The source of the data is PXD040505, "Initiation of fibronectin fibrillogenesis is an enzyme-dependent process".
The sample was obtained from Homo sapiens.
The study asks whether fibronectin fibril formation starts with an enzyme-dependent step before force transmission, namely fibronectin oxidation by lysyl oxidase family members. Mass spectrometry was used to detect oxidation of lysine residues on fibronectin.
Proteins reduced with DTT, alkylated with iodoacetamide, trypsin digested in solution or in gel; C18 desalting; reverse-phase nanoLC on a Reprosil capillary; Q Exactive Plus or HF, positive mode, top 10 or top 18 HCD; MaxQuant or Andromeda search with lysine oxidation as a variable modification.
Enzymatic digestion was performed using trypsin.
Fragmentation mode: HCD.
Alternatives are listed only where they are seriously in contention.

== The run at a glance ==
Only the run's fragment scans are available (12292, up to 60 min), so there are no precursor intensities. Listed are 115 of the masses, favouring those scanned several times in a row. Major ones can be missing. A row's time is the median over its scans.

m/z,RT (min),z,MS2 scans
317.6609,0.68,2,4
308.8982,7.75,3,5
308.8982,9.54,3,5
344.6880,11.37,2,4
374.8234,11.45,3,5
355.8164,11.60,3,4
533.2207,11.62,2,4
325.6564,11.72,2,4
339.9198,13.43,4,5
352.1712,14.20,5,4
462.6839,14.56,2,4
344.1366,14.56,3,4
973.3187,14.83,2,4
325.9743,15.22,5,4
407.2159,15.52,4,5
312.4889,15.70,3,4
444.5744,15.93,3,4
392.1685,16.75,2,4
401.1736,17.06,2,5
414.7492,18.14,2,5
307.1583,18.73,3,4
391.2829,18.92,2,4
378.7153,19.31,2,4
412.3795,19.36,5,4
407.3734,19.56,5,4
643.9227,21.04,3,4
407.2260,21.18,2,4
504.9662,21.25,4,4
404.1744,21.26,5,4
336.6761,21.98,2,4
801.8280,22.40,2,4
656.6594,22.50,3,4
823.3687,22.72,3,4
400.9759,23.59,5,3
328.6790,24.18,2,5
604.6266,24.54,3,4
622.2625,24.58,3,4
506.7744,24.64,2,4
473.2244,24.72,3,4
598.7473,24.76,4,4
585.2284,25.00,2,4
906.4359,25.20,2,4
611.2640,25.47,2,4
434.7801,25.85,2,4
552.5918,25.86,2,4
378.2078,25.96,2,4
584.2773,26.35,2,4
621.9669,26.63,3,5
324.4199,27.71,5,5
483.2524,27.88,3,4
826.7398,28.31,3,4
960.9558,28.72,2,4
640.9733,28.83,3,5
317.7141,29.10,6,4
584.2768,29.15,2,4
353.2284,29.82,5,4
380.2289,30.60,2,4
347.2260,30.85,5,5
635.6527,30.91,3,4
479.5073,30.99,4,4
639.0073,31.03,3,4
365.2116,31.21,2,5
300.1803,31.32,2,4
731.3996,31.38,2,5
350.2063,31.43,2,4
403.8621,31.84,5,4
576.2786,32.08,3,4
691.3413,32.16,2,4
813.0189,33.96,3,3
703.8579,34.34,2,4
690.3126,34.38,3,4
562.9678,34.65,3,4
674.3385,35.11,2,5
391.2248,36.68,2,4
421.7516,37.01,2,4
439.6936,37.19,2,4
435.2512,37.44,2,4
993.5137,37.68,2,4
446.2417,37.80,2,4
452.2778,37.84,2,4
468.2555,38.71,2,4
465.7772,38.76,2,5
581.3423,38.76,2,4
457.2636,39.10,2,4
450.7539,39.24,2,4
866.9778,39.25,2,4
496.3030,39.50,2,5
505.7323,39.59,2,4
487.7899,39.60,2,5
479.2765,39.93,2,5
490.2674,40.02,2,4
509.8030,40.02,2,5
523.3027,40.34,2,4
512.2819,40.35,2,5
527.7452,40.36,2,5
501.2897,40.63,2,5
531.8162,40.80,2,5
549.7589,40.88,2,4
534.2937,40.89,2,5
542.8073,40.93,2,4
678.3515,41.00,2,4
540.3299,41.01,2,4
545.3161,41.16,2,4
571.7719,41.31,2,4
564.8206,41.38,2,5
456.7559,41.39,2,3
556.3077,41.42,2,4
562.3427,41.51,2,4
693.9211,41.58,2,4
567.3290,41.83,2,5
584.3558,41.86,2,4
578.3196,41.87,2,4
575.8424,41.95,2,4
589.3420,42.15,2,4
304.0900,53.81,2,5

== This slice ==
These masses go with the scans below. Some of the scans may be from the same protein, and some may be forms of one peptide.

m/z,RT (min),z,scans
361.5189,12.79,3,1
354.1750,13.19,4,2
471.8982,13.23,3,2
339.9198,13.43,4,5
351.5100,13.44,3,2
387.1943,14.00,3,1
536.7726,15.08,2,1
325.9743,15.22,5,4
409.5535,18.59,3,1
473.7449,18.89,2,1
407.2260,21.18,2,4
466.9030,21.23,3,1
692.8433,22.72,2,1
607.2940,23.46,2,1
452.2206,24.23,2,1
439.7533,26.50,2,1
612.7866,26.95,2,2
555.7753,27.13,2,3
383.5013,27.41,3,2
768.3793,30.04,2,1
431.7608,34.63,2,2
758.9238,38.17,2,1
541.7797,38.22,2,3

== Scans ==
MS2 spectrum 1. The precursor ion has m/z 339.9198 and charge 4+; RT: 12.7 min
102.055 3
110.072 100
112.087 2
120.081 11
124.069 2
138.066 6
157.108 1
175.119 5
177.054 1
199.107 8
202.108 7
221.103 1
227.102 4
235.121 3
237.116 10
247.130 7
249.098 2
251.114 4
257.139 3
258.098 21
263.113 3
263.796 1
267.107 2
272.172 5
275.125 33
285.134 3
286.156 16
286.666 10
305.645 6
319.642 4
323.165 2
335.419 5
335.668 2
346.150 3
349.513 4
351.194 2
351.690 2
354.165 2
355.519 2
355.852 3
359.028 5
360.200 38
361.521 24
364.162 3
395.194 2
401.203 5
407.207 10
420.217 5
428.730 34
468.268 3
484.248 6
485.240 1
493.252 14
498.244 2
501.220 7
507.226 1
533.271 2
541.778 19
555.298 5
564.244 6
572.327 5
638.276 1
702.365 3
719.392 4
Proposed sequence: HHPEHFSGRPR, probability 99%
Source protein: Fibronectin (FN1, P02751)
Explained peaks:
102.055 3 <imm. E>
110.072 100 <imm. H>
112.087 2 <imm. R-NH3>
120.081 11 <imm. F>
124.069 2 <?>
138.066 6 <b2++>
157.108 1 <y1-H2O>
175.119 5 <y1>
177.054 1 <?>
199.107 8 <PE-CO internal>
202.108 7 <?>
221.103 1 <?>
227.102 4 <PE internal>
235.121 3 <HP internal>
237.116 10 <?>
247.130 7 <a2>
249.098 2 <EH-H2O internal>
251.114 4 <b4++>
257.139 3 <HF-CO internal>
258.098 21 <?>
263.113 3 <?>
263.796 1 <?>
267.107 2 <EH internal>
272.172 5 <y2>
275.125 33 <b2>
285.134 3 <HF internal>
286.156 16 <y7+++>
286.666 10 <y5++>
305.645 6 <?>
319.642 4 <b5++>
323.165 2 <?>
335.419 5 <precursor-H2O++++>
335.668 2 <precursor-NH3++++>
346.150 3 <HPE-H2O internal>
349.513 4 <?>
351.194 2 <y6-H2O++>
351.690 2 <y6-NH3++>
354.165 2 <b3-H2O>
355.519 2 <?>
355.852 3 <?>
359.028 5 <?>
360.200 38 <y6++>
361.521 24 <y9+++>
364.162 3 <HPE internal>
395.194 2 <?>
401.203 5 <?>
407.207 10 <y10+++>
420.217 5 <y7-NH3++>
428.730 34 <y7++>
468.268 3 <y4-NH3>
484.248 6 <y8-H2O++>
485.240 1 <?>
493.252 14 <y8++>
498.244 2 <?>
501.220 7 <b4>
507.226 1 <?>
533.271 2 <?>
541.778 19 <y9++>
555.298 5 <y5-NH3>
564.244 6 <?>
572.327 5 <y5>
638.276 1 <b5>
702.365 3 <y6-NH3>
719.392 4 <y6>

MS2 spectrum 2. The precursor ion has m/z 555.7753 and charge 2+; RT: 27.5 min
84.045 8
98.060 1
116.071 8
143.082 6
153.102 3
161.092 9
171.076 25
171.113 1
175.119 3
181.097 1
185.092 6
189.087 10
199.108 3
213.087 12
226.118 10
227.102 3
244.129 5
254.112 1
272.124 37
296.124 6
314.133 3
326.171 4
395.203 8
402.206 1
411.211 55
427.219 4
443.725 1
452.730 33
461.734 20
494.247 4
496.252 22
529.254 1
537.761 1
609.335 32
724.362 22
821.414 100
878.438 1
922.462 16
Proposed sequence: STTPDITGYR, probability 99%
Source protein: Fibronectin (FN1, P02751)
Explained peaks:
84.045 8 <?>
98.060 1 <?>
116.071 8 <?>
143.082 6 <?>
153.102 3 <?>
161.092 9 <a2>
171.076 25 <b2-H2O>
171.113 1 <TP-CO internal>
175.119 3 <y1>
181.097 1 <TP-H2O internal>
185.092 6 <PD-CO internal>
189.087 10 <b2>
199.108 3 <TP internal>
213.087 12 <PD internal>
226.118 10 <?>
227.102 3 <?>
244.129 5 <?>
254.112 1 <?>
272.124 37 <b3-H2O>
296.124 6 <TPD-H2O internal>
314.133 3 <TPD internal>
326.171 4 <PDI internal>
395.203 8 <y3>
402.206 1 <y7-H2O++>
411.211 55 <y7++>
427.219 4 <TPDI internal>
443.725 1 <?>
452.730 33 <y8-H2O++>
461.734 20 <y8++>
494.247 4 <?>
496.252 22 <y4>
529.254 1 <?>
537.761 1 <?>
609.335 32 <y5>
724.362 22 <y6>
821.414 100 <y7>
878.438 1 <?>
922.462 16 <y8>

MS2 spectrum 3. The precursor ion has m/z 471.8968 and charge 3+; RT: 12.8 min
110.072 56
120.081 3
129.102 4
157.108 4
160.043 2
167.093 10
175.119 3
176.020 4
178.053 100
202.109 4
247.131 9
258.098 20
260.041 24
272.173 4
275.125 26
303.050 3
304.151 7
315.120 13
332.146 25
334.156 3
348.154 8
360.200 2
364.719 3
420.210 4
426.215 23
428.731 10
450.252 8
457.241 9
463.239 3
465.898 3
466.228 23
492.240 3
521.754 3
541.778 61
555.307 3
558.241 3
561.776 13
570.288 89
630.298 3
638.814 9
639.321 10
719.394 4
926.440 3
Proposed sequence: HHPE(cam)HFSGRPR, probability 20%; else HH(cam)PEHFSGRPR, probability 15%
Source protein: Fibronectin (FN1, P02751), if the peptide is right
Explained peaks for the leading candidate:
110.072 56 <imm. H>
120.081 3 <imm. F>
129.102 4 <?>
157.108 4 <y1-H2O>
160.043 2 <?>
167.093 10 <?>
175.119 3 <y1>
176.020 4 <?>
178.053 100 <?>
202.109 4 <?>
247.131 9 <a2>
258.098 20 <?>
260.041 24 <?>
272.173 4 <y2>
275.125 26 <b2>
303.050 3 <?>
304.151 7 <?>
315.120 13 <?>
332.146 25 <?>
334.156 3 <?>
348.154 8 <b5++>
360.200 2 <y6++>
364.719 3 <?>
420.210 4 <?>
426.215 23 <y10+++>
428.731 10 <y7++>
450.252 8 <?>
457.241 9 <?>
463.239 3 <?>
465.898 3 <precursor-H2O+++>
466.228 23 <precursor-NH3+++>
492.240 3 <?>
521.754 3 <?>
541.778 61 <?>
555.307 3 <?>
558.241 3 <b4>
561.776 13 <y9-NH3++>
570.288 89 <y9++>
630.298 3 <y10-NH3++>
638.814 9 <y10++>
639.321 10 <y10++ iso1>
719.394 4 <y6>
926.440 3 <?>

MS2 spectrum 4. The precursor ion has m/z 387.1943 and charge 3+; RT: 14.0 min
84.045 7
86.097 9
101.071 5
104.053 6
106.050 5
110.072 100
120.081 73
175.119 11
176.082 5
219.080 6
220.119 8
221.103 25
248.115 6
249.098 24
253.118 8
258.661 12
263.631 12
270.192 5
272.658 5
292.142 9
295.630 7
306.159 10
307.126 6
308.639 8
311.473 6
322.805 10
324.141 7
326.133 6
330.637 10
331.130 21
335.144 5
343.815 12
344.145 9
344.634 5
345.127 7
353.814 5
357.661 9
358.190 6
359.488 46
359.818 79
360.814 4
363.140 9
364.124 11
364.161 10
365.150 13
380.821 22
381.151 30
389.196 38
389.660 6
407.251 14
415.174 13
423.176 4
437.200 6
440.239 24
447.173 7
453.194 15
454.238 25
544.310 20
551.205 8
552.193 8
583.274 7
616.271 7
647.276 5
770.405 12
Proposed sequence: IRHHPEHFS, probability 70%
Source protein: Fibronectin (FN1, P02751), if the peptide is right
Explained peaks:
84.045 7 <imm. E-H2O>
86.097 9 <imm. L/I>
101.071 5 <?>
104.053 6 <?>
106.050 5 <y1>
110.072 100 <imm. H>
120.081 73 <imm. F>
175.119 11 <?>
176.082 5 <?>
219.080 6 <?>
220.119 8 <?>
221.103 25 <?>
248.115 6 <?>
249.098 24 <?>
253.118 8 <y2>
258.661 12 <?>
263.631 12 <?>
270.192 5 <b2>
272.658 5 <b4++>
292.142 9 <?>
295.630 7 <?>
306.159 10 <?>
307.126 6 <?>
308.639 8 <y5++>
311.473 6 <?>
322.805 10 <?>
324.141 7 <?>
326.133 6 <?>
330.637 10 <?>
331.130 21 <?>
335.144 5 <?>
343.815 12 <?>
344.145 9 <?>
344.634 5 <?>
345.127 7 <?>
353.814 5 <?>
357.661 9 <?>
358.190 6 <?>
359.488 46 <?>
359.818 79 <?>
360.814 4 <?>
363.140 9 <?>
364.124 11 <?>
364.161 10 <HPE internal>
365.150 13 <?>
380.821 22 <?>
381.151 30 <?>
389.196 38 <?>
389.660 6 <?>
407.251 14 <b3>
415.174 13 <?>
423.176 4 <?>
437.200 6 <?>
440.239 24 <?>
447.173 7 <?>
453.194 15 <?>
454.238 25 <b7++>
544.310 20 <b4>
551.205 8 <?>
552.193 8 <?>
583.274 7 <?>
616.271 7 <y5>
647.276 5 <?>
770.405 12 <b6>

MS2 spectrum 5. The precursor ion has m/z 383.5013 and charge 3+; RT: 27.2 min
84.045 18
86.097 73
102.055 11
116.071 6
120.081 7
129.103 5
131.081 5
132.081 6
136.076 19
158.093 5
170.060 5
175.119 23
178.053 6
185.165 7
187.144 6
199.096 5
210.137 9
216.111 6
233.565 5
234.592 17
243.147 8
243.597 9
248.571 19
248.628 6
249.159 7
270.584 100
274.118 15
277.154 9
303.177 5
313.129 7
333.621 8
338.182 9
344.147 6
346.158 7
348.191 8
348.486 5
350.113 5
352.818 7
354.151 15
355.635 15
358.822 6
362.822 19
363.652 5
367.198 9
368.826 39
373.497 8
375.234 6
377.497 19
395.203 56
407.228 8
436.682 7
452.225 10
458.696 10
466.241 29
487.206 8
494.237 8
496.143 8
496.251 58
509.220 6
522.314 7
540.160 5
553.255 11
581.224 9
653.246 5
Relative to scan 2, this peptide measures about 37.95 Da heavier. Recurring here: scan 2's y1, y3 and y4.
Proposed sequence: STTPDITGYR with a calcium ion in place of two protons (+37.947 Da) (unlocalised), probability 90%
Source protein: Fibronectin (FN1, P02751)
Explained peaks:
84.045 18 <?>
86.097 73 <imm. L/I>
102.055 11 <?>
116.071 6 <?>
120.081 7 <?>
129.103 5 <?>
131.081 5 <?>
132.081 6 <?>
136.076 19 <imm. Y>
158.093 5 <y1-NH3>
170.060 5 <?>
175.119 23 <y1>
178.053 6 <?>
185.165 7 <?>
187.144 6 <?>
199.096 5 <?>
210.137 9 <?>
216.111 6 <?>
233.565 5 <?>
234.592 17 <?>
243.147 8 <?>
243.597 9 <?>
248.571 19 <?>
248.628 6 <y4++>
249.159 7 <?>
270.584 100 <?>
274.118 15 <?>
277.154 9 <?>
303.177 5 <?>
313.129 7 <?>
333.621 8 <?>
338.182 9 <y2>
344.147 6 <?>
346.158 7 <?>
348.191 8 <?>
348.486 5 <?>
350.113 5 <?>
352.818 7 <?>
354.151 15 <?>
355.635 15 <?>
358.822 6 <?>
362.822 19 <?>
363.652 5 <?>
367.198 9 <?>
368.826 39 <?>
373.497 8 <?>
375.234 6 <?>
377.497 19 <precursor-H2O+++>
395.203 56 <y3>
407.228 8 <?>
436.682 7 <?>
452.225 10 <?>
458.696 10 <?>
466.241 29 <?>
487.206 8 <?>
494.237 8 <?>
496.143 8 <?>
496.251 58 <y4>
509.220 6 <?>
522.314 7 <?>
540.160 5 <b5>
553.255 11 <?>
581.224 9 <?>
653.246 5 <b6>

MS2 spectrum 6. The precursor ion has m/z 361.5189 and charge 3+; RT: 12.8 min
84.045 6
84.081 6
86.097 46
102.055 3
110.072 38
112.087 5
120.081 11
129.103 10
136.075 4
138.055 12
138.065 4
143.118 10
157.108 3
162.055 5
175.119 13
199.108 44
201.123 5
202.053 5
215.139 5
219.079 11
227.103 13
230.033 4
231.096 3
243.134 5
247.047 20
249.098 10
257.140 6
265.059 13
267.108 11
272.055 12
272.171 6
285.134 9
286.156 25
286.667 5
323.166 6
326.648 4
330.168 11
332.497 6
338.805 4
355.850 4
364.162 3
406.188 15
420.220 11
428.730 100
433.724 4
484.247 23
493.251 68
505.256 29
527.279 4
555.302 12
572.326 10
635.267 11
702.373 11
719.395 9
Relative to scan 1, the neutral mass is about 274.12 Da lighter. Shared peaks include that scan's y1, y2, y5, y5++, y6, y7++, y7+++ and y8++. Shifted by that mass: that scan's b4 to 227.103 (b2 here), b5 to 364.162 (b3 here).
Proposed sequence: PEHFSGRPR, probability 99%
Source protein: Fibronectin (FN1, P02751)
Explained peaks:
84.045 6 <imm. E-H2O>
84.081 6 <?>
86.097 46 <?>
102.055 3 <imm. E>
110.072 38 <imm. H>
112.087 5 <imm. R-NH3>
120.081 11 <imm. F>
129.103 10 <?>
136.075 4 <?>
138.055 12 <?>
138.065 4 <?>
143.118 10 <?>
157.108 3 <y1-H2O>
162.055 5 <?>
175.119 13 <y1>
199.108 44 <a2>
201.123 5 <?>
202.053 5 <?>
215.139 5 <?>
219.079 11 <?>
227.103 13 <b2>
230.033 4 <?>
231.096 3 <?>
243.134 5 <?>
247.047 20 <?>
249.098 10 <EH-H2O internal>
257.140 6 <HF-CO internal>
265.059 13 <?>
267.108 11 <EH internal>
272.055 12 <?>
272.171 6 <y2>
285.134 9 <HF internal>
286.156 25 <y7+++>
286.667 5 <y5++>
323.166 6 <?>
326.648 4 <?>
330.168 11 <?>
332.497 6 <?>
338.805 4 <?>
355.850 4 <?>
364.162 3 <b3>
406.188 15 <?>
420.220 11 <y7-NH3++>
428.730 100 <y7++>
433.724 4 <?>
484.247 23 <y8-H2O++>
493.251 68 <y8++>
505.256 29 <?>
527.279 4 <?>
555.302 12 <y5-NH3>
572.326 10 <y5>
635.267 11 <?>
702.373 11 <y6-NH3>
719.395 9 <y6>

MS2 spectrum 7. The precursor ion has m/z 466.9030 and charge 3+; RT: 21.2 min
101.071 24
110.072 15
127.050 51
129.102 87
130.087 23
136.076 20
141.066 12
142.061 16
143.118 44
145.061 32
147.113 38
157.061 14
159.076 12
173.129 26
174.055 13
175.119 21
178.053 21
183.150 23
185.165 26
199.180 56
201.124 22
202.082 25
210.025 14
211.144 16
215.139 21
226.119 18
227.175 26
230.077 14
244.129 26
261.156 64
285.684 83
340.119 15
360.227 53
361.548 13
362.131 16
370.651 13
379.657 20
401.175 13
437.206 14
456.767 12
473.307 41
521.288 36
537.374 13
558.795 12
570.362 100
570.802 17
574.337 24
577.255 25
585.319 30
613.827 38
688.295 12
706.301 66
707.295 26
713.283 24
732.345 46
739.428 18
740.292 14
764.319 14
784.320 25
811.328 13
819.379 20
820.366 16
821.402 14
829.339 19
Proposed sequence: (cam)-DGQERDAPIVNK, probability 75%; else D(cam)GQERDAPIVNK, probability 15%
Source protein: Fibronectin (FN1, P02751)
Explained peaks for the leading candidate:
101.071 24 <imm. Q>
110.072 15 <?>
127.050 51 <?>
129.102 87 <y1-H2O>
130.087 23 <y1-NH3>
136.076 20 <?>
141.066 12 <?>
142.061 16 <?>
143.118 44 <?>
145.061 32 <a1>
147.113 38 <y1>
157.061 14 <?>
159.076 12 <?>
173.129 26 <?>
174.055 13 <?>
175.119 21 <?>
178.053 21 <?>
183.150 23 <PI-CO internal>
185.165 26 <?>
199.180 56 <?>
201.124 22 <?>
202.082 25 <a2>
210.025 14 <?>
211.144 16 <PI internal>
215.139 21 <?>
226.119 18 <?>
227.175 26 <?>
230.077 14 <b2>
244.129 26 <y2-NH3>
261.156 64 <y2>
285.684 83 <y5++>
340.119 15 <?>
360.227 53 <y3>
361.548 13 <?>
362.131 16 <?>
370.651 13 <b6-H2O++>
379.657 20 <b6++>
401.175 13 <ERD internal>
437.206 14 <?>
456.767 12 <y8++>
473.307 41 <y4>
521.288 36 <y9++>
537.374 13 <?>
558.795 12 <?>
570.362 100 <y5>
570.802 17 <?>
574.337 24 <?>
577.255 25 <?>
585.319 30 <y10++>
613.827 38 <y11++>
688.295 12 <?>
706.301 66 <?>
707.295 26 <?>
713.283 24 <?>
732.345 46 <?>
739.428 18 <?>
740.292 14 <b6-H2O>
764.319 14 <?>
784.320 25 <?>
811.328 13 <b7-H2O>
819.379 20 <?>
820.366 16 <?>
821.402 14 <?>
829.339 19 <b7>

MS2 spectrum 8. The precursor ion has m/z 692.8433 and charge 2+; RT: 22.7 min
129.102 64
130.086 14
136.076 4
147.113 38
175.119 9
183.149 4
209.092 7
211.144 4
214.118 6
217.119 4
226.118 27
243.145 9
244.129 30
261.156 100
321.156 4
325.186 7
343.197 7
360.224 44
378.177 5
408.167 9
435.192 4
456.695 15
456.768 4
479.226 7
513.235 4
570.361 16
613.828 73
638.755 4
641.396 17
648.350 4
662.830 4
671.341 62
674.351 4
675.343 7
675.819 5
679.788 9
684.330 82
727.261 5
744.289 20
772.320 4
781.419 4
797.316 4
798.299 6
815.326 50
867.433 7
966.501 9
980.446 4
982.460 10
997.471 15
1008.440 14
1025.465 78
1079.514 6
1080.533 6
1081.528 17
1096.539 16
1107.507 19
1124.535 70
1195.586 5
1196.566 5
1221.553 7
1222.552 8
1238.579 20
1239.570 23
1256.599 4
Proposed sequence: (carb)-DGQERDAPIVNK, probability 75%
Source protein: Fibronectin (FN1, P02751), if the peptide is right
Explained peaks:
129.102 64 <y1-H2O>
130.086 14 <y1-NH3>
136.076 4 <?>
147.113 38 <y1>
175.119 9 <?>
183.149 4 <PI-CO internal>
209.092 7 <?>
211.144 4 <PI internal>
214.118 6 <VN internal>
217.119 4 <?>
226.118 27 <?>
243.145 9 <y2-H2O>
244.129 30 <y2-NH3>
261.156 100 <y2>
321.156 4 <?>
325.186 7 <?>
343.197 7 <y3-NH3>
360.224 44 <y3>
378.177 5 <?>
408.167 9 <b7++>
435.192 4 <?>
456.695 15 <b8++>
456.768 4 <y8++>
479.226 7 <?>
513.235 4 <b9++>
570.361 16 <y5>
613.828 73 <y11++>
638.755 4 <?>
641.396 17 <y6>
648.350 4 <?>
662.830 4 <?>
671.341 62 <?>
674.351 4 <?>
675.343 7 <?>
675.819 5 <?>
679.788 9 <?>
684.330 82 <precursor-NH3++>
727.261 5 <b6-NH3>
744.289 20 <b6>
772.320 4 <?>
781.419 4 <?>
797.316 4 <b7-H2O>
798.299 6 <b7-NH3>
815.326 50 <b7>
867.433 7 <?>
966.501 9 <?>
980.446 4 <?>
982.460 10 <?>
997.471 15 <a9>
1008.440 14 <b9-NH3>
1025.465 78 <b9>
1079.514 6 <?>
1080.533 6 <?>
1081.528 17 <?>
1096.539 16 <a10>
1107.507 19 <b10-NH3>
1124.535 70 <b10>
1195.586 5 <?>
1196.566 5 <?>
1221.553 7 <b11-NH3>
1222.552 8 <b11-NH3 iso1>
1238.579 20 <b11>
1239.570 23 <?>
1256.599 4 <?>

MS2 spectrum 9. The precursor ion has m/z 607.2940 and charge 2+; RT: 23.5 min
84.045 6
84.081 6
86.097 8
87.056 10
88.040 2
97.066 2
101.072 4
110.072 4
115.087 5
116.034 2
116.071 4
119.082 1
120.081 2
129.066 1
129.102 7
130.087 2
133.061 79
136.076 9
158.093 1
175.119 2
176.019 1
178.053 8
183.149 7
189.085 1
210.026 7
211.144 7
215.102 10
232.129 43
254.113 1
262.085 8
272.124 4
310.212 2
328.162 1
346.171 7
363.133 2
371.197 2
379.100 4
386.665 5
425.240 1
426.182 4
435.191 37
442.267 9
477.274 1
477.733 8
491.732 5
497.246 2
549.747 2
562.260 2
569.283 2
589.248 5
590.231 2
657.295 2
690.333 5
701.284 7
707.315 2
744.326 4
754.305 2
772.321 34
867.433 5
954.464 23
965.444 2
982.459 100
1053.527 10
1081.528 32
Proposed sequence: DGQERDAPIVN, probability 98%
Source protein: Fibronectin (FN1, P02751)
Explained peaks:
84.045 6 <imm. E-H2O>
84.081 6 <?>
86.097 8 <imm. L/I>
87.056 10 <imm. N>
88.040 2 <a1>
97.066 2 <?>
101.072 4 <imm. Q>
110.072 4 <?>
115.087 5 <?>
116.034 2 <y1-NH3>
116.071 4 <?>
119.082 1 <?>
120.081 2 <?>
129.066 1 <?>
129.102 7 <?>
130.087 2 <?>
133.061 79 <y1>
136.076 9 <?>
158.093 1 <?>
175.119 2 <?>
176.019 1 <?>
178.053 8 <?>
183.149 7 <PI-CO internal>
189.085 1 <?>
210.026 7 <?>
211.144 7 <PI internal>
215.102 10 <y2-NH3>
232.129 43 <y2>
254.113 1 <?>
262.085 8 <?>
272.124 4 <?>
310.212 2 <PIV internal>
328.162 1 <?>
346.171 7 <?>
363.133 2 <?>
371.197 2 <?>
379.100 4 <?>
386.665 5 <b7++>
425.240 1 <y4-NH3>
426.182 4 <b8-H2O++>
435.191 37 <b8++>
442.267 9 <y4>
477.274 1 <?>
477.733 8 <?>
491.732 5 <b9++>
497.246 2 <?>
549.747 2 <?>
562.260 2 <?>
569.283 2 <?>
589.248 5 <?>
590.231 2 <?>
657.295 2 <?>
690.333 5 <?>
701.284 7 <b6>
707.315 2 <?>
744.326 4 <a7>
754.305 2 <b7-H2O>
772.321 34 <b7>
867.433 5 <?>
954.464 23 <a9>
965.444 2 <?>
982.459 100 <b9>
1053.527 10 <a10>
1081.528 32 <b10>

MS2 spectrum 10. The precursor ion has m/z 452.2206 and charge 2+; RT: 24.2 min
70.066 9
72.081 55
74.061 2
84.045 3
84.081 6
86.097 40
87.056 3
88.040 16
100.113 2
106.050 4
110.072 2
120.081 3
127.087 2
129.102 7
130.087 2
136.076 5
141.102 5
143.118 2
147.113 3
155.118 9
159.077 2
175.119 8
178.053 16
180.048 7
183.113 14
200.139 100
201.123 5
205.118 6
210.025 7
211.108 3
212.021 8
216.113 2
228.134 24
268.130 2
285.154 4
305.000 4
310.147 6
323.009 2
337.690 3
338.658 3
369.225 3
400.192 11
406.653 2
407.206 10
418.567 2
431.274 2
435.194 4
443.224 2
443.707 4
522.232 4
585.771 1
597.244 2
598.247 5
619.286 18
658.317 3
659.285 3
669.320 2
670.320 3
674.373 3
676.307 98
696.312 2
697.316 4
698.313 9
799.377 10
Proposed sequence: NIGPDTMR, probability 98%
Source protein: Fibronectin (FN1, P02751)
Explained peaks:
70.066 9 <imm. P>
72.081 55 <?>
74.061 2 <imm. T>
84.045 3 <?>
84.081 6 <?>
86.097 40 <imm. L/I>
87.056 3 <a1>
88.040 16 <imm. D>
100.113 2 <?>
106.050 4 <?>
110.072 2 <?>
120.081 3 <?>
127.087 2 <?>
129.102 7 <?>
130.087 2 <?>
136.076 5 <?>
141.102 5 <?>
143.118 2 <?>
147.113 3 <?>
155.118 9 <?>
159.077 2 <?>
175.119 8 <y1>
178.053 16 <?>
180.048 7 <?>
183.113 14 <?>
200.139 100 <a2>
201.123 5 <?>
205.118 6 <?>
210.025 7 <?>
211.108 3 <b2-NH3>
212.021 8 <?>
216.113 2 <?>
228.134 24 <b2>
268.130 2 <b3-NH3>
285.154 4 <b3>
305.000 4 <?>
310.147 6 <y5++>
323.009 2 <?>
337.690 3 <?>
338.658 3 <y6++>
369.225 3 <?>
400.192 11 <?>
406.653 2 <?>
407.206 10 <y3>
418.567 2 <?>
431.274 2 <?>
435.194 4 <?>
443.224 2 <?>
443.707 4 <precursor-NH3++>
522.232 4 <y4>
585.771 1 <?>
597.244 2 <?>
598.247 5 <?>
619.286 18 <y5>
658.317 3 <?>
659.285 3 <y6-NH3>
669.320 2 <?>
670.320 3 <?>
674.373 3 <?>
676.307 98 <y6>
696.312 2 <?>
697.316 4 <?>
698.313 9 <?>
799.377 10 <?>

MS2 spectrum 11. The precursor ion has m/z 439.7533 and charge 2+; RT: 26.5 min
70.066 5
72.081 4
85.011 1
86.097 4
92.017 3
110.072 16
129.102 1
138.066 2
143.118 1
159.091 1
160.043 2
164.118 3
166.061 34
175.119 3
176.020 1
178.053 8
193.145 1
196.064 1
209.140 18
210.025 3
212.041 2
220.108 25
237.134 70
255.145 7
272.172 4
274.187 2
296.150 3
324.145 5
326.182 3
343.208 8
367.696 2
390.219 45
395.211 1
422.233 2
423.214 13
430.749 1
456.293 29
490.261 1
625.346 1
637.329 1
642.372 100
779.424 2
Proposed sequence: VHWIAPR, probability 99%
Source protein: Fibronectin (FN1, P02751)
Explained peaks:
70.066 5 <imm. P>
72.081 4 <imm. V>
85.011 1 <?>
86.097 4 <imm. L/I>
92.017 3 <?>
110.072 16 <imm. H>
129.102 1 <?>
138.066 2 <?>
143.118 1 <?>
159.091 1 <imm. W>
160.043 2 <?>
164.118 3 <?>
166.061 34 <?>
175.119 3 <y1>
176.020 1 <?>
178.053 8 <?>
193.145 1 <?>
196.064 1 <?>
209.140 18 <a2>
210.025 3 <?>
212.041 2 <?>
220.108 25 <?>
237.134 70 <b2>
255.145 7 <y2-NH3>
272.172 4 <y2>
274.187 2 <?>
296.150 3 <HW-CO internal>
324.145 5 <HW internal>
326.182 3 <y3-NH3>
343.208 8 <y3>
367.696 2 <?>
390.219 45 <y6++>
395.211 1 <?>
422.233 2 <?>
423.214 13 <b3>
430.749 1 <precursor-H2O++>
456.293 29 <y4>
490.261 1 <?>
625.346 1 <y5-NH3>
637.329 1 <?>
642.372 100 <y5>
779.424 2 <y6>

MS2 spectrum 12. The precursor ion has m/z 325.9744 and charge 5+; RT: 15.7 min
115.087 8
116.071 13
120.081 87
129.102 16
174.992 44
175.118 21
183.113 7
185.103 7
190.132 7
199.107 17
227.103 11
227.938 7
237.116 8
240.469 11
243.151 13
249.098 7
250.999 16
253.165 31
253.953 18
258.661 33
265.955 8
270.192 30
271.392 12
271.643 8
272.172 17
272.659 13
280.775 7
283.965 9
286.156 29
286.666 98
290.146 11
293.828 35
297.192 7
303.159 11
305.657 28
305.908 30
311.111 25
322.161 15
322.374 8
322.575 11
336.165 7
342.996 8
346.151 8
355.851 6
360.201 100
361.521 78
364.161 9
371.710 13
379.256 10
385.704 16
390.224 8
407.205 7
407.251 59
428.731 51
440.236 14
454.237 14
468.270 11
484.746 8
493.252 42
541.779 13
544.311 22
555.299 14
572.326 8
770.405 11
Against scan 1, this peptide measures about 269.19 Da heavier. Recurring here: that scan's y5++, y6++, y7++, y7+++, y8++, y9++, y9+++ and y10+++. Moved by the same mass, divided by the ion's charge: scan 1's b2 to 544.311 (b4 here), b2++ to 272.659 (b4++ here), b4 to 770.405 (b6 here), b4++ to 385.704 (b6++ here), b5++ to 454.237 (b7++ here).
Proposed sequence: IRHHPEHFSGRPR, probability 99%
Source protein: Fibronectin (FN1, P02751)
Explained peaks:
115.087 8 <?>
116.071 13 <?>
120.081 87 <imm. F>
129.102 16 <?>
174.992 44 <?>
175.118 21 <y1>
183.113 7 <?>
185.103 7 <?>
190.132 7 <?>
199.107 17 <PE-CO internal>
227.103 11 <PE internal>
227.938 7 <?>
237.116 8 <?>
240.469 11 <y6+++>
243.151 13 <y4++>
249.098 7 <?>
250.999 16 <?>
253.165 31 <b2-NH3>
253.953 18 <?>
258.661 33 <?>
265.955 8 <?>
270.192 30 <b2>
271.392 12 <?>
271.643 8 <?>
272.172 17 <y2>
272.659 13 <b4++>
280.775 7 <?>
283.965 9 <?>
286.156 29 <y7+++>
286.666 98 <y5++>
290.146 11 <?>
293.828 35 <?>
297.192 7 <?>
303.159 11 <b7+++>
305.657 28 <?>
305.908 30 <?>
311.111 25 <?>
322.161 15 <?>
322.374 8 <precursor-H2O^5>
322.575 11 <precursor-H2O^5 iso1>
336.165 7 <?>
342.996 8 <?>
346.151 8 <HPE-H2O internal>
355.851 6 <?>
360.201 100 <y6++>
361.521 78 <y9+++>
364.161 9 <HPE internal>
371.710 13 <?>
379.256 10 <a3>
385.704 16 <b6++>
390.224 8 <b3-NH3>
407.205 7 <y10+++>
407.251 59 <b3>
428.731 51 <y7++>
440.236 14 <?>
454.237 14 <b7++>
468.270 11 <y4-NH3>
484.746 8 <?>
493.252 42 <y8++>
541.779 13 <y9++>
544.311 22 <b4>
555.299 14 <y5-NH3>
572.326 8 <y5>
770.405 11 <b6>

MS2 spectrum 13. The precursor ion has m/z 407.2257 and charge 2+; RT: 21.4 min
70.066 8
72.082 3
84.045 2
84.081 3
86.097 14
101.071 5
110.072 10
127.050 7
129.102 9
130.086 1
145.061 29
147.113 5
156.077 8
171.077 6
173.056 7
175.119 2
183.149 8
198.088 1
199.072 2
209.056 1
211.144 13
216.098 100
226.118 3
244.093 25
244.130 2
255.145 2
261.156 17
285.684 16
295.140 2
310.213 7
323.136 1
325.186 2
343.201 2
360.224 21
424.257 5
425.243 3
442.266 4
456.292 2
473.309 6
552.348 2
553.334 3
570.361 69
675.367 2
Proposed sequence: (cam)-DAPIVNK, probability 75%; else D(cam)APIVNK, probability 15%
Source protein: Fibronectin (FN1, P02751)
Explained peaks for the leading candidate:
70.066 8 <imm. P>
72.082 3 <imm. V>
84.045 2 <?>
84.081 3 <imm. K-NH3>
86.097 14 <imm. L/I>
101.071 5 <?>
110.072 10 <?>
127.050 7 <?>
129.102 9 <y1-H2O>
130.086 1 <y1-NH3>
145.061 29 <a1>
147.113 5 <y1>
156.077 8 <?>
171.077 6 <?>
173.056 7 <b1>
175.119 2 <?>
183.149 8 <PI-CO internal>
198.088 1 <?>
199.072 2 <?>
209.056 1 <?>
211.144 13 <PI internal>
216.098 100 <a2>
226.118 3 <?>
244.093 25 <b2>
244.130 2 <y2-NH3>
255.145 2 <?>
261.156 17 <y2>
285.684 16 <y5++>
295.140 2 <?>
310.213 7 <PIV internal>
323.136 1 <b3-H2O>
325.186 2 <?>
343.201 2 <y3-NH3>
360.224 21 <y3>
424.257 5 <PIVN internal>
425.243 3 <?>
442.266 4 <?>
456.292 2 <?>
473.309 6 <y4>
552.348 2 <?>
553.334 3 <y5-NH3>
570.361 69 <y5>
675.367 2 <?>

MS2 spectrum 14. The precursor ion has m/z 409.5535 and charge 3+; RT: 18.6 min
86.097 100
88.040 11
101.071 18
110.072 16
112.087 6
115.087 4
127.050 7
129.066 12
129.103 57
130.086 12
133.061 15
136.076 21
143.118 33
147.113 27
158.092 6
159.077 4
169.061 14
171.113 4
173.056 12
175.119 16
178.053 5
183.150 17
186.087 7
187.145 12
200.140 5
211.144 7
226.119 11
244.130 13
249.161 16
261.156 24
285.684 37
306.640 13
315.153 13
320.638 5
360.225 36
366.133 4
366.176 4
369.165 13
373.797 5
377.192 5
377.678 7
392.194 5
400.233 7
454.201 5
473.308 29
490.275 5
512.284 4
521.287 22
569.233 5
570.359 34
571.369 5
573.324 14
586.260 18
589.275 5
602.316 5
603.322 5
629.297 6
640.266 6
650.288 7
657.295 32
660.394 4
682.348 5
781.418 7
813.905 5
Proposed sequence: GQERDAPIVNK, probability 99%
Source protein: Fibronectin (FN1, P02751)
Explained peaks:
86.097 100 <imm. L/I>
88.040 11 <imm. D>
101.071 18 <imm. Q>
110.072 16 <?>
112.087 6 <imm. R-NH3>
115.087 4 <?>
127.050 7 <?>
129.066 12 <?>
129.103 57 <y1-H2O>
130.086 12 <y1-NH3>
133.061 15 <?>
136.076 21 <?>
143.118 33 <?>
147.113 27 <y1>
158.092 6 <a2>
159.077 4 <?>
169.061 14 <b2-NH3>
171.113 4 <?>
173.056 12 <?>
175.119 16 <?>
178.053 5 <?>
183.150 17 <PI-CO internal>
186.087 7 <b2>
187.145 12 <?>
200.140 5 <?>
211.144 7 <PI internal>
226.119 11 <?>
244.130 13 <y2-NH3>
249.161 16 <?>
261.156 24 <y2>
285.684 37 <y5++>
306.640 13 <?>
315.153 13 <?>
320.638 5 <b6-NH3++>
360.225 36 <y3>
366.133 4 <?>
366.176 4 <?>
369.165 13 <b7-NH3++>
373.797 5 <?>
377.192 5 <?>
377.678 7 <b7++>
392.194 5 <?>
400.233 7 <?>
454.201 5 <b4-NH3>
473.308 29 <y4>
490.275 5 <?>
512.284 4 <y9-H2O++>
521.287 22 <y9++>
569.233 5 <b5-NH3>
570.359 34 <y5>
571.369 5 <?>
573.324 14 <?>
586.260 18 <b5>
589.275 5 <?>
602.316 5 <?>
603.322 5 <?>
629.297 6 <a6>
640.266 6 <b6-NH3>
650.288 7 <?>
657.295 32 <b6>
660.394 4 <?>
682.348 5 <?>
781.418 7 <?>
813.905 5 <?>

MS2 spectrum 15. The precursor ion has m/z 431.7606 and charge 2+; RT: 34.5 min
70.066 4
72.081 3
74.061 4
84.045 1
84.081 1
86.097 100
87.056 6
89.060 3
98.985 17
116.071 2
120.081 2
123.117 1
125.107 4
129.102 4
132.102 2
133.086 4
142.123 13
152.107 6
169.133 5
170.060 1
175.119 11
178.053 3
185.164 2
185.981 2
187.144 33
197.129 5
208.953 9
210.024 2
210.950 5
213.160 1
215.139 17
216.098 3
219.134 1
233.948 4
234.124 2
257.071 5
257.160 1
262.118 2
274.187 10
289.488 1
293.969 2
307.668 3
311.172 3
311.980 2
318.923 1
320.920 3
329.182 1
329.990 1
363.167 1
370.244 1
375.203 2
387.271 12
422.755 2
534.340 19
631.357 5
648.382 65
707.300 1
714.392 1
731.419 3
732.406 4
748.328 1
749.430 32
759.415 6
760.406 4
Proposed sequence: LTNFLVR, probability 99%
Source protein: Fibronectin (FN1, P02751)
Explained peaks:
70.066 4 <?>
72.081 3 <imm. V>
74.061 4 <imm. T>
84.045 1 <?>
84.081 1 <?>
86.097 100 <imm. L/I>
87.056 6 <imm. N>
89.060 3 <?>
98.985 17 <?>
116.071 2 <?>
120.081 2 <imm. F>
123.117 1 <?>
125.107 4 <?>
129.102 4 <?>
132.102 2 <?>
133.086 4 <?>
142.123 13 <?>
152.107 6 <?>
169.133 5 <?>
170.060 1 <?>
175.119 11 <y1>
178.053 3 <?>
185.164 2 <LV-CO internal>
185.981 2 <?>
187.144 33 <a2>
197.129 5 <b2-H2O>
208.953 9 <?>
210.024 2 <?>
210.950 5 <?>
213.160 1 <LV internal>
215.139 17 <b2>
216.098 3 <TN internal>
219.134 1 <?>
233.948 4 <?>
234.124 2 <NF-CO internal>
257.071 5 <?>
257.160 1 <y2-NH3>
262.118 2 <NF internal>
274.187 10 <y2>
289.488 1 <?>
293.969 2 <?>
307.668 3 <?>
311.172 3 <b3-H2O>
311.980 2 <?>
318.923 1 <?>
320.920 3 <?>
329.182 1 <b3>
329.990 1 <?>
363.167 1 <TNF internal>
370.244 1 <y3-NH3>
375.203 2 <NFL internal>
387.271 12 <y3>
422.755 2 <precursor-H2O++>
534.340 19 <y4>
631.357 5 <y5-NH3>
648.382 65 <y5>
707.300 1 <?>
714.392 1 <?>
731.419 3 <y6-H2O>
732.406 4 <y6-NH3>
748.328 1 <?>
749.430 32 <y6>
759.415 6 <?>
760.406 4 <?>

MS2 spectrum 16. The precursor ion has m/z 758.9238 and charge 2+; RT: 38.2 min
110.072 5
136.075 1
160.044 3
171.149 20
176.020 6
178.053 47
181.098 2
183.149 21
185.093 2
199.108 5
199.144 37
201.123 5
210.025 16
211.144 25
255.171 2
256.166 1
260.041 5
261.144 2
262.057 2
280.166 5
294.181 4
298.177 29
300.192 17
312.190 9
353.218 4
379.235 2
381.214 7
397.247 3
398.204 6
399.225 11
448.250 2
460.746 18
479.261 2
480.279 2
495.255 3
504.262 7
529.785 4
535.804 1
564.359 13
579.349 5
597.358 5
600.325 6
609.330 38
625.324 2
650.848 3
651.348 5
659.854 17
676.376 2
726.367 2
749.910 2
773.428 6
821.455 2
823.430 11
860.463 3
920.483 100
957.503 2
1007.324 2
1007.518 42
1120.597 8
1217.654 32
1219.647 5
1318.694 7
Proposed sequence: VVTPLSPPTNLHLE, probability 99%
Source protein: Fibronectin (FN1, P02751)
Explained peaks:
110.072 5 <imm. H>
136.075 1 <?>
160.044 3 <?>
171.149 20 <a2>
176.020 6 <?>
178.053 47 <?>
181.098 2 <TP-H2O internal>
183.149 21 <PL-CO internal>
185.093 2 <SP internal>
199.108 5 <TP internal>
199.144 37 <b2>
201.123 5 <VT internal>
210.025 16 <?>
211.144 25 <PL internal>
255.171 2 <?>
256.166 1 <?>
260.041 5 <?>
261.144 2 <y2>
262.057 2 <?>
280.166 5 <VTP-H2O internal>
294.181 4 <TPL-H2O internal>
298.177 29 <VTP internal>
300.192 17 <b3>
312.190 9 <TPL internal>
353.218 4 <?>
379.235 2 <b4-H2O>
381.214 7 <?>
397.247 3 <b4>
398.204 6 <y3>
399.225 11 <TPLS internal>
448.250 2 <?>
460.746 18 <y8++>
479.261 2 <?>
480.279 2 <?>
495.255 3 <y9-H2O++>
504.262 7 <y9++>
529.785 4 <?>
535.804 1 <?>
564.359 13 <?>
579.349 5 <b6-H2O>
597.358 5 <b6>
600.325 6 <y11-H2O++>
609.330 38 <y11++>
625.324 2 <?>
650.848 3 <y12-H2O++>
651.348 5 <?>
659.854 17 <y12++>
676.376 2 <PTNLHL internal>
726.367 2 <?>
749.910 2 <precursor-H2O++>
773.428 6 <?>
821.455 2 <?>
823.430 11 <y7>
860.463 3 <?>
920.483 100 <y8>
957.503 2 <?>
1007.324 2 <?>
1007.518 42 <y9>
1120.597 8 <y10>
1217.654 32 <y11>
1219.647 5 <?>
1318.694 7 <y12>

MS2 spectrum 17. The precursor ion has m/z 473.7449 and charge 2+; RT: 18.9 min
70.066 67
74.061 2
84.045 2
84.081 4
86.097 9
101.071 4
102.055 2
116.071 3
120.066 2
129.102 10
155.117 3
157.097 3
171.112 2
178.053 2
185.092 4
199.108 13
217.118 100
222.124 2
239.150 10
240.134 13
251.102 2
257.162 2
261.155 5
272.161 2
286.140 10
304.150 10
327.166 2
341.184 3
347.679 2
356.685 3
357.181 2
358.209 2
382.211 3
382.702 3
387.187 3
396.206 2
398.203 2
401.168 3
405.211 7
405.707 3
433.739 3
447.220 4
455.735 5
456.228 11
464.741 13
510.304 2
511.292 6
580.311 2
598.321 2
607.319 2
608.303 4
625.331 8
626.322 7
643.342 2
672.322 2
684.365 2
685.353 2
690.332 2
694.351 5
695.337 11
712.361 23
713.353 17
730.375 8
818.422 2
Proposed sequence: QKTGLDSPT, probability 99%
Source protein: Fibronectin (FN1, P02751)
Explained peaks:
70.066 67 <imm. P>
74.061 2 <imm. T>
84.045 2 <imm. Q-NH3>
84.081 4 <imm. K-NH3>
86.097 9 <imm. L/I>
101.071 4 <a1>
102.055 2 <y1-H2O>
116.071 3 <?>
120.066 2 <y1>
129.102 10 <?>
155.117 3 <?>
157.097 3 <SP-CO internal>
171.112 2 <GL internal>
178.053 2 <?>
185.092 4 <SP internal>
199.108 13 <y2-H2O>
217.118 100 <y2>
222.124 2 <?>
239.150 10 <b2-H2O>
240.134 13 <b2-NH3>
251.102 2 <?>
257.162 2 <b2>
261.155 5 <?>
272.161 2 <TGL internal>
286.140 10 <y3-H2O>
304.150 10 <y3>
327.166 2 <?>
341.184 3 <b3-NH3>
347.679 2 <?>
356.685 3 <b7-H2O++>
357.181 2 <b7-NH3++>
358.209 2 <b3>
382.211 3 <?>
382.702 3 <?>
387.187 3 <TGLD internal>
396.206 2 <?>
398.203 2 <b4-NH3>
401.168 3 <y4-H2O>
405.211 7 <b8-H2O++>
405.707 3 <b8-NH3++>
433.739 3 <?>
447.220 4 <?>
455.735 5 <?>
456.228 11 <?>
464.741 13 <precursor-H2O++>
510.304 2 <b5-H2O>
511.292 6 <b5-NH3>
580.311 2 <?>
598.321 2 <?>
607.319 2 <?>
608.303 4 <?>
625.331 8 <b6-H2O>
626.322 7 <b6-NH3>
643.342 2 <b6>
672.322 2 <y7-H2O>
684.365 2 <?>
685.353 2 <?>
690.332 2 <y7>
694.351 5 <?>
695.337 11 <?>
712.361 23 <b7-H2O>
713.353 17 <b7-NH3>
730.375 8 <b7>
818.422 2 <y8>

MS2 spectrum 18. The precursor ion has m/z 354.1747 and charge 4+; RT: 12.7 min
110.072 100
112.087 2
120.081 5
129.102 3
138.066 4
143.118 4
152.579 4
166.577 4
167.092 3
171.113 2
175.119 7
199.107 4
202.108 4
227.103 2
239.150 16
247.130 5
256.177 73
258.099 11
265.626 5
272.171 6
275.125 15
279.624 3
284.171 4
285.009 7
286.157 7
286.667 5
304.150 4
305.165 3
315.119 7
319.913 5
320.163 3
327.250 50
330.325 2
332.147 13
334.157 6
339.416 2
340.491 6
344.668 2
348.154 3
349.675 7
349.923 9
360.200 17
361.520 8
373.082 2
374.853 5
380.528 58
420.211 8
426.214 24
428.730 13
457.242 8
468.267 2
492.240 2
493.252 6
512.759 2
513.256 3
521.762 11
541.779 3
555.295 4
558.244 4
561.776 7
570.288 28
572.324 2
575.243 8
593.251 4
Proposed sequence: HHPE(cam)HFSGRPR, probability 15%; else HH(cam)PEHFSGRPR, probability 10%; else H(cam)HPEHFSGRPR, probability 5%
Source protein: Fibronectin (FN1, P02751), if the peptide is right
Explained peaks for the leading candidate:
110.072 100 <imm. H>
112.087 2 <imm. R-NH3>
120.081 5 <imm. F>
129.102 3 <?>
138.066 4 <b2++>
143.118 4 <?>
152.579 4 <?>
166.577 4 <?>
167.092 3 <?>
171.113 2 <?>
175.119 7 <y1>
199.107 4 <?>
202.108 4 <?>
227.103 2 <?>
239.150 16 <?>
247.130 5 <a2>
256.177 73 <?>
258.099 11 <?>
265.626 5 <?>
272.171 6 <y2>
275.125 15 <b2>
279.624 3 <b4++>
284.171 4 <?>
285.009 7 <?>
286.157 7 <y7+++>
286.667 5 <y5++>
304.150 4 <?>
305.165 3 <?>
315.119 7 <?>
319.913 5 <y10++++>
320.163 3 <y10++++ iso1>
327.250 50 <?>
330.325 2 <?>
332.147 13 <?>
334.157 6 <?>
339.416 2 <?>
340.491 6 <?>
344.668 2 <?>
348.154 3 <b5++>
349.675 7 <precursor-H2O++++>
349.923 9 <precursor-NH3++++>
360.200 17 <y6++>
361.520 8 <?>
373.082 2 <?>
374.853 5 <?>
380.528 58 <y9+++>
420.211 8 <?>
426.214 24 <y10+++>
428.730 13 <y7++>
457.242 8 <?>
468.267 2 <y4-NH3>
492.240 2 <?>
493.252 6 <?>
512.759 2 <y8-H2O++>
513.256 3 <?>
521.762 11 <y8++>
541.779 3 <?>
555.295 4 <y5-NH3>
558.244 4 <b4>
561.776 7 <y9-NH3++>
570.288 28 <y9++>
572.324 2 <y5>
575.243 8 <?>
593.251 4 <?>

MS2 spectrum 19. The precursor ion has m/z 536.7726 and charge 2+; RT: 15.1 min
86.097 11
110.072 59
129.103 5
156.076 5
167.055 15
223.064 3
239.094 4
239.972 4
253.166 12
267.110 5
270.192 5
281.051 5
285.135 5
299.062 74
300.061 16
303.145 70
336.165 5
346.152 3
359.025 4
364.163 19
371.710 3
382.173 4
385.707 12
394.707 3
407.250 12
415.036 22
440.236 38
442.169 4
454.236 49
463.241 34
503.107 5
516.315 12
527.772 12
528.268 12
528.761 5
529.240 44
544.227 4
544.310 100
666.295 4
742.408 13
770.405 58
Compared with scan 12, this peptide measures about 553.30 Da lighter. The peaks in common include that scan's b2, b3, b4, b6, b6++ and b7++.
Proposed sequence: IRHHPEHF, probability 98%
Source protein: Fibronectin (FN1, P02751)
Explained peaks:
86.097 11 <imm. L/I>
110.072 59 <imm. H>
129.103 5 <?>
156.076 5 <?>
167.055 15 <?>
223.064 3 <?>
239.094 4 <?>
239.972 4 <?>
253.166 12 <b2-NH3>
267.110 5 <EH internal>
270.192 5 <b2>
281.051 5 <?>
285.135 5 <y2-H2O>
299.062 74 <?>
300.061 16 <?>
303.145 70 <y2>
336.165 5 <?>
346.152 3 <HPE-H2O internal>
359.025 4 <?>
364.163 19 <HPE internal>
371.710 3 <?>
382.173 4 <?>
385.707 12 <b6++>
394.707 3 <?>
407.250 12 <b3>
415.036 22 <?>
440.236 38 <?>
442.169 4 <?>
454.236 49 <b7++>
463.241 34 <?>
503.107 5 <?>
516.315 12 <a4>
527.772 12 <precursor-H2O++>
528.268 12 <?>
528.761 5 <?>
529.240 44 <y4>
544.227 4 <?>
544.310 100 <b4>
666.295 4 <y5>
742.408 13 <a6>
770.405 58 <b6>

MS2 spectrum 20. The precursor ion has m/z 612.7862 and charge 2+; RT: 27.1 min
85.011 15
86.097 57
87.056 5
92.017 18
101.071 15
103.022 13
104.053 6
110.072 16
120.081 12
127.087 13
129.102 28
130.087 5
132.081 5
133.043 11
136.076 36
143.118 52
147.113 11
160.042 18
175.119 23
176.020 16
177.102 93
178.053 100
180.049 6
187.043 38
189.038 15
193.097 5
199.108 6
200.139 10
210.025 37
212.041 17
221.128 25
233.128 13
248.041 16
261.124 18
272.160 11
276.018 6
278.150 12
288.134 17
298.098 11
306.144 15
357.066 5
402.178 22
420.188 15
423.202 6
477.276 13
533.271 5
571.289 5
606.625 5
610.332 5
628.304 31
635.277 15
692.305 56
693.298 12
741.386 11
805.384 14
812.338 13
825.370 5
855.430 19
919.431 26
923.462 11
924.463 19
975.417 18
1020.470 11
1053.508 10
Proposed sequence: (cam)-FTNIGPDTM(ox)R, probability 85%
Source protein: Fibronectin (FN1, P02751)
Explained peaks:
85.011 15 <?>
86.097 57 <imm. L/I>
87.056 5 <imm. N>
92.017 18 <?>
101.071 15 <?>
103.022 13 <?>
104.053 6 <imm. M>
110.072 16 <?>
120.081 12 <imm. F>
127.087 13 <?>
129.102 28 <?>
130.087 5 <?>
132.081 5 <?>
133.043 11 <?>
136.076 36 <?>
143.118 52 <?>
147.113 11 <?>
160.042 18 <?>
175.119 23 <y1>
176.020 16 <?>
177.102 93 <a1>
178.053 100 <?>
180.049 6 <?>
187.043 38 <?>
189.038 15 <?>
193.097 5 <?>
199.108 6 <?>
200.139 10 <?>
210.025 37 <?>
212.041 17 <?>
221.128 25 <?>
233.128 13 <?>
248.041 16 <?>
261.124 18 <?>
272.160 11 <?>
276.018 6 <?>
278.150 12 <a2>
288.134 17 <b2-H2O>
298.098 11 <?>
306.144 15 <b2>
357.066 5 <?>
402.178 22 <b3-H2O>
420.188 15 <b3>
423.202 6 <y3>
477.276 13 <?>
533.271 5 <b4>
571.289 5 <?>
606.625 5 <?>
610.332 5 <?>
628.304 31 <y6-CH4SO>
635.277 15 <y5>
692.305 56 <y6>
693.298 12 <?>
741.386 11 <y7-CH4SO>
805.384 14 <y7>
812.338 13 <?>
825.370 5 <?>
855.430 19 <y8-CH4SO>
919.431 26 <y8>
923.462 11 <?>
924.463 19 <?>
975.417 18 <?>
1020.470 11 <y9>
1053.508 10 <?>

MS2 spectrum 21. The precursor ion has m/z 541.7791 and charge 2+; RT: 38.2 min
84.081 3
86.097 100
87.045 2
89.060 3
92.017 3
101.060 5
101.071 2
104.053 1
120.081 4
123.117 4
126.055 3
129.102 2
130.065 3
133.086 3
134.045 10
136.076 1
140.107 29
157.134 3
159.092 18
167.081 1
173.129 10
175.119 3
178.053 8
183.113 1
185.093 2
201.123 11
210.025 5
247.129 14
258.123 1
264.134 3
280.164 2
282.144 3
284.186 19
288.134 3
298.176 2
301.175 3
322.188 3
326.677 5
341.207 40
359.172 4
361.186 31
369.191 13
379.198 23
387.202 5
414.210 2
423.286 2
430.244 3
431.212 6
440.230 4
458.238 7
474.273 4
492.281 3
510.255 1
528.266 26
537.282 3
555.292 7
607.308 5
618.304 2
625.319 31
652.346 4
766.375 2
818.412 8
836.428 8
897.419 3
Proposed sequence: VTWAPPPSID, probability 99%
Source protein: Fibronectin (FN1, P02751)
Explained peaks:
84.081 3 <?>
86.097 100 <imm. L/I>
87.045 2 <?>
89.060 3 <?>
92.017 3 <?>
101.060 5 <?>
101.071 2 <?>
104.053 1 <?>
120.081 4 <?>
123.117 4 <?>
126.055 3 <?>
129.102 2 <?>
130.065 3 <?>
133.086 3 <?>
134.045 10 <y1>
136.076 1 <?>
140.107 29 <?>
157.134 3 <?>
159.092 18 <imm. W>
167.081 1 <PS-H2O internal>
173.129 10 <a2>
175.119 3 <?>
178.053 8 <?>
183.113 1 <b2-H2O>
185.093 2 <PS internal>
201.123 11 <b2>
210.025 5 <?>
247.129 14 <y2>
258.123 1 <WA internal>
264.134 3 <PPS-H2O internal>
280.164 2 <PSI-H2O internal>
282.144 3 <PPS internal>
284.186 19 <?>
288.134 3 <TW internal>
298.176 2 <PSI internal>
301.175 3 <?>
322.188 3 <?>
326.677 5 <?>
341.207 40 <?>
359.172 4 <TWA internal>
361.186 31 <?>
369.191 13 <b3-H2O>
379.198 23 <PPPS internal>
387.202 5 <b3>
414.210 2 <?>
423.286 2 <?>
430.244 3 <a4>
431.212 6 <y4>
440.230 4 <b4-H2O>
458.238 7 <b4>
474.273 4 <?>
492.281 3 <PPPSI internal>
510.255 1 <y5-H2O>
528.266 26 <y5>
537.282 3 <b5-H2O>
555.292 7 <b5>
607.308 5 <y6-H2O>
618.304 2 <?>
625.319 31 <y6>
652.346 4 <b6>
766.375 2 <?>
818.412 8 <b8-H2O>
836.428 8 <b8>
897.419 3 <?>

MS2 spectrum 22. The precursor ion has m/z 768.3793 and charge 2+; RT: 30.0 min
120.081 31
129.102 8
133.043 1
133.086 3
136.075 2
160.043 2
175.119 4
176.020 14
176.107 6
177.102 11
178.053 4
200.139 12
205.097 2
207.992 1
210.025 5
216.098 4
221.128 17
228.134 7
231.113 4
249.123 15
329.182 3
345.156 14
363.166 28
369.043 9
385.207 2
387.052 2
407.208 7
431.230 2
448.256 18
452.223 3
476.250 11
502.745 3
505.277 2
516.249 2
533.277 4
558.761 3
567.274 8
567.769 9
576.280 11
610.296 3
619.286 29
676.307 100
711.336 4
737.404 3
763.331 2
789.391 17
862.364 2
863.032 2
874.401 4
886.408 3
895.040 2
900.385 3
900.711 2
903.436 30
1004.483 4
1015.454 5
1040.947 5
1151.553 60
Against scan 10, the neutral mass is about 632.32 Da heavier. Recurring here: that scan's y1, y3, y5 and y6.
Proposed sequence: DLRFTNIGPDTMR, probability 90%
Source protein: Fibronectin (FN1, P02751)
Explained peaks:
120.081 31 <imm. F>
129.102 8 <?>
133.043 1 <?>
133.086 3 <?>
136.075 2 <?>
160.043 2 <?>
175.119 4 <y1>
176.020 14 <?>
176.107 6 <?>
177.102 11 <?>
178.053 4 <?>
200.139 12 <NI-CO internal>
205.097 2 <?>
207.992 1 <?>
210.025 5 <?>
216.098 4 <TN internal>
221.128 17 <FT-CO internal>
228.134 7 <NI internal>
231.113 4 <FT-H2O internal>
249.123 15 <FT internal>
329.182 3 <TNI internal>
345.156 14 <FTN-H2O internal>
363.166 28 <FTN internal>
369.043 9 <?>
385.207 2 <?>
387.052 2 <?>
407.208 7 <y3>
431.230 2 <?>
448.256 18 <?>
452.223 3 <y8++>
476.250 11 <FTNI internal>
502.745 3 <y9++>
505.277 2 <?>
516.249 2 <?>
533.277 4 <?>
558.761 3 <?>
567.274 8 <y10-H2O++>
567.769 9 <y10-NH3++>
576.280 11 <y10++>
610.296 3 <?>
619.286 29 <y5>
676.307 100 <y6>
711.336 4 <?>
737.404 3 <?>
763.331 2 <?>
789.391 17 <y7>
862.364 2 <?>
863.032 2 <?>
874.401 4 <?>
886.408 3 <y8-NH3>
895.040 2 <?>
900.385 3 <?>
900.711 2 <?>
903.436 30 <y8>
1004.483 4 <y9>
1015.454 5 <?>
1040.947 5 <?>
1151.553 60 <y10>

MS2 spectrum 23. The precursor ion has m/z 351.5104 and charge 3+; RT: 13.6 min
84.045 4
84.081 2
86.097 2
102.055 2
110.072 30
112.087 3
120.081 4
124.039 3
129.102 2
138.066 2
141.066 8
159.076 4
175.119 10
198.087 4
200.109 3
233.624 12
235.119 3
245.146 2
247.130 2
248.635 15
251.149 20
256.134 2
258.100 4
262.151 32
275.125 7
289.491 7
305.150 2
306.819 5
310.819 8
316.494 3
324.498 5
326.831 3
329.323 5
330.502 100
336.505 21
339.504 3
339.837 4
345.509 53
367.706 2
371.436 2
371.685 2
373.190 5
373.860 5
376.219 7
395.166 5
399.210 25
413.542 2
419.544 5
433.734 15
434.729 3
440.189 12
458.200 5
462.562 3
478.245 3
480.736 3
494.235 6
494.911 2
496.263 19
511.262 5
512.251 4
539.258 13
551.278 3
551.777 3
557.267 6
Proposed sequence: (cam)-EDRVPHSR, probability 70%; else E(cam)DRVPHSR, probability 20%
Source protein: Fibronectin (FN1, P02751)
Explained peaks for the leading candidate:
84.045 4 <imm. E-H2O>
84.081 2 <?>
86.097 2 <?>
102.055 2 <imm. E>
110.072 30 <imm. H>
112.087 3 <imm. R-NH3>
120.081 4 <?>
124.039 3 <?>
129.102 2 <?>
138.066 2 <?>
141.066 8 <?>
159.076 4 <a1>
175.119 10 <y1>
198.087 4 <?>
200.109 3 <y3++>
233.624 12 <?>
235.119 3 <PH internal>
245.146 2 <?>
247.130 2 <?>
248.635 15 <y4++>
251.149 20 <y6+++>
256.134 2 <?>
258.100 4 <?>
262.151 32 <y2>
275.125 7 <?>
289.491 7 <y7+++>
305.150 2 <?>
306.819 5 <?>
310.819 8 <?>
316.494 3 <?>
324.498 5 <?>
326.831 3 <?>
329.323 5 <?>
330.502 100 <?>
336.505 21 <?>
339.504 3 <?>
339.837 4 <?>
345.509 53 <precursor-H2O+++>
367.706 2 <y6-NH3++>
371.436 2 <?>
371.685 2 <?>
373.190 5 <?>
373.860 5 <?>
376.219 7 <y6++>
395.166 5 <?>
399.210 25 <y3>
413.542 2 <?>
419.544 5 <?>
433.734 15 <y7++>
434.729 3 <?>
440.189 12 <b3-H2O>
458.200 5 <b3>
462.562 3 <?>
478.245 3 <?>
480.736 3 <?>
494.235 6 <?>
494.911 2 <?>
496.263 19 <y4>
511.262 5 <?>
512.251 4 <?>
539.258 13 <b4-H2O>
551.278 3 <?>
551.777 3 <?>
557.267 6 <b4>

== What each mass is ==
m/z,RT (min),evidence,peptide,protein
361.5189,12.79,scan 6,PEHFSGRPR,FN1
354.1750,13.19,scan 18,HHPE(cam)HFSGRPR (only a guess),"FN1, if the peptide is right"
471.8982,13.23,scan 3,HHPE(cam)HFSGRPR (only a guess),"FN1, if the peptide is right"
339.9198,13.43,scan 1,HHPEHFSGRPR,FN1
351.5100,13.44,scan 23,(cam)-EDRVPHSR (site uncertain),FN1
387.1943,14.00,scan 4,IRHHPEHFS (uncertain),"FN1, if the peptide is right"
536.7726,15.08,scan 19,IRHHPEHF,FN1
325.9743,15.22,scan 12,IRHHPEHFSGRPR,FN1
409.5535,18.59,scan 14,GQERDAPIVNK,FN1
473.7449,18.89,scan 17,QKTGLDSPT,FN1
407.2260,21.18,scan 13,(cam)-DAPIVNK (site uncertain),FN1
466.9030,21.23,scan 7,(cam)-DGQERDAPIVNK (site uncertain),FN1
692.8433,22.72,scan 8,(carb)-DGQERDAPIVNK (uncertain),"FN1, if the peptide is right"
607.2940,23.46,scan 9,DGQERDAPIVN,FN1
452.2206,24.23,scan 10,NIGPDTMR,FN1
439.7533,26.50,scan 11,VHWIAPR,FN1
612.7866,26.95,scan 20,(cam)-FTNIGPDTM(ox)R,FN1
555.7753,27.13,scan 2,STTPDITGYR,FN1
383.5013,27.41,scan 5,"STTPDITGYR and a calcium ion in place of two protons (+37.947 Da), position not fixed by the fragments",FN1
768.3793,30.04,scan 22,DLRFTNIGPDTMR,FN1
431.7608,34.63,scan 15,LTNFLVR,FN1
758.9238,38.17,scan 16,VVTPLSPPTNLHLE,FN1
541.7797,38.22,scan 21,VTWAPPPSID,FN1

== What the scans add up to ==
- Scans 1, 2, 5, 6, 7, 9, 10, 11, 12, 13, 14, 15, 16, 17, 19, 20, 21, 22 and 23: 18 peptides of Fibronectin (FN1, P02751). These scans cover residues 1158-1183, 1198-1207, 1363-1392, 1445-1453, 1467-1473 and 1481-1501 of its 2477 residues. Scans 3, 4, 8 and 18 may belong here too.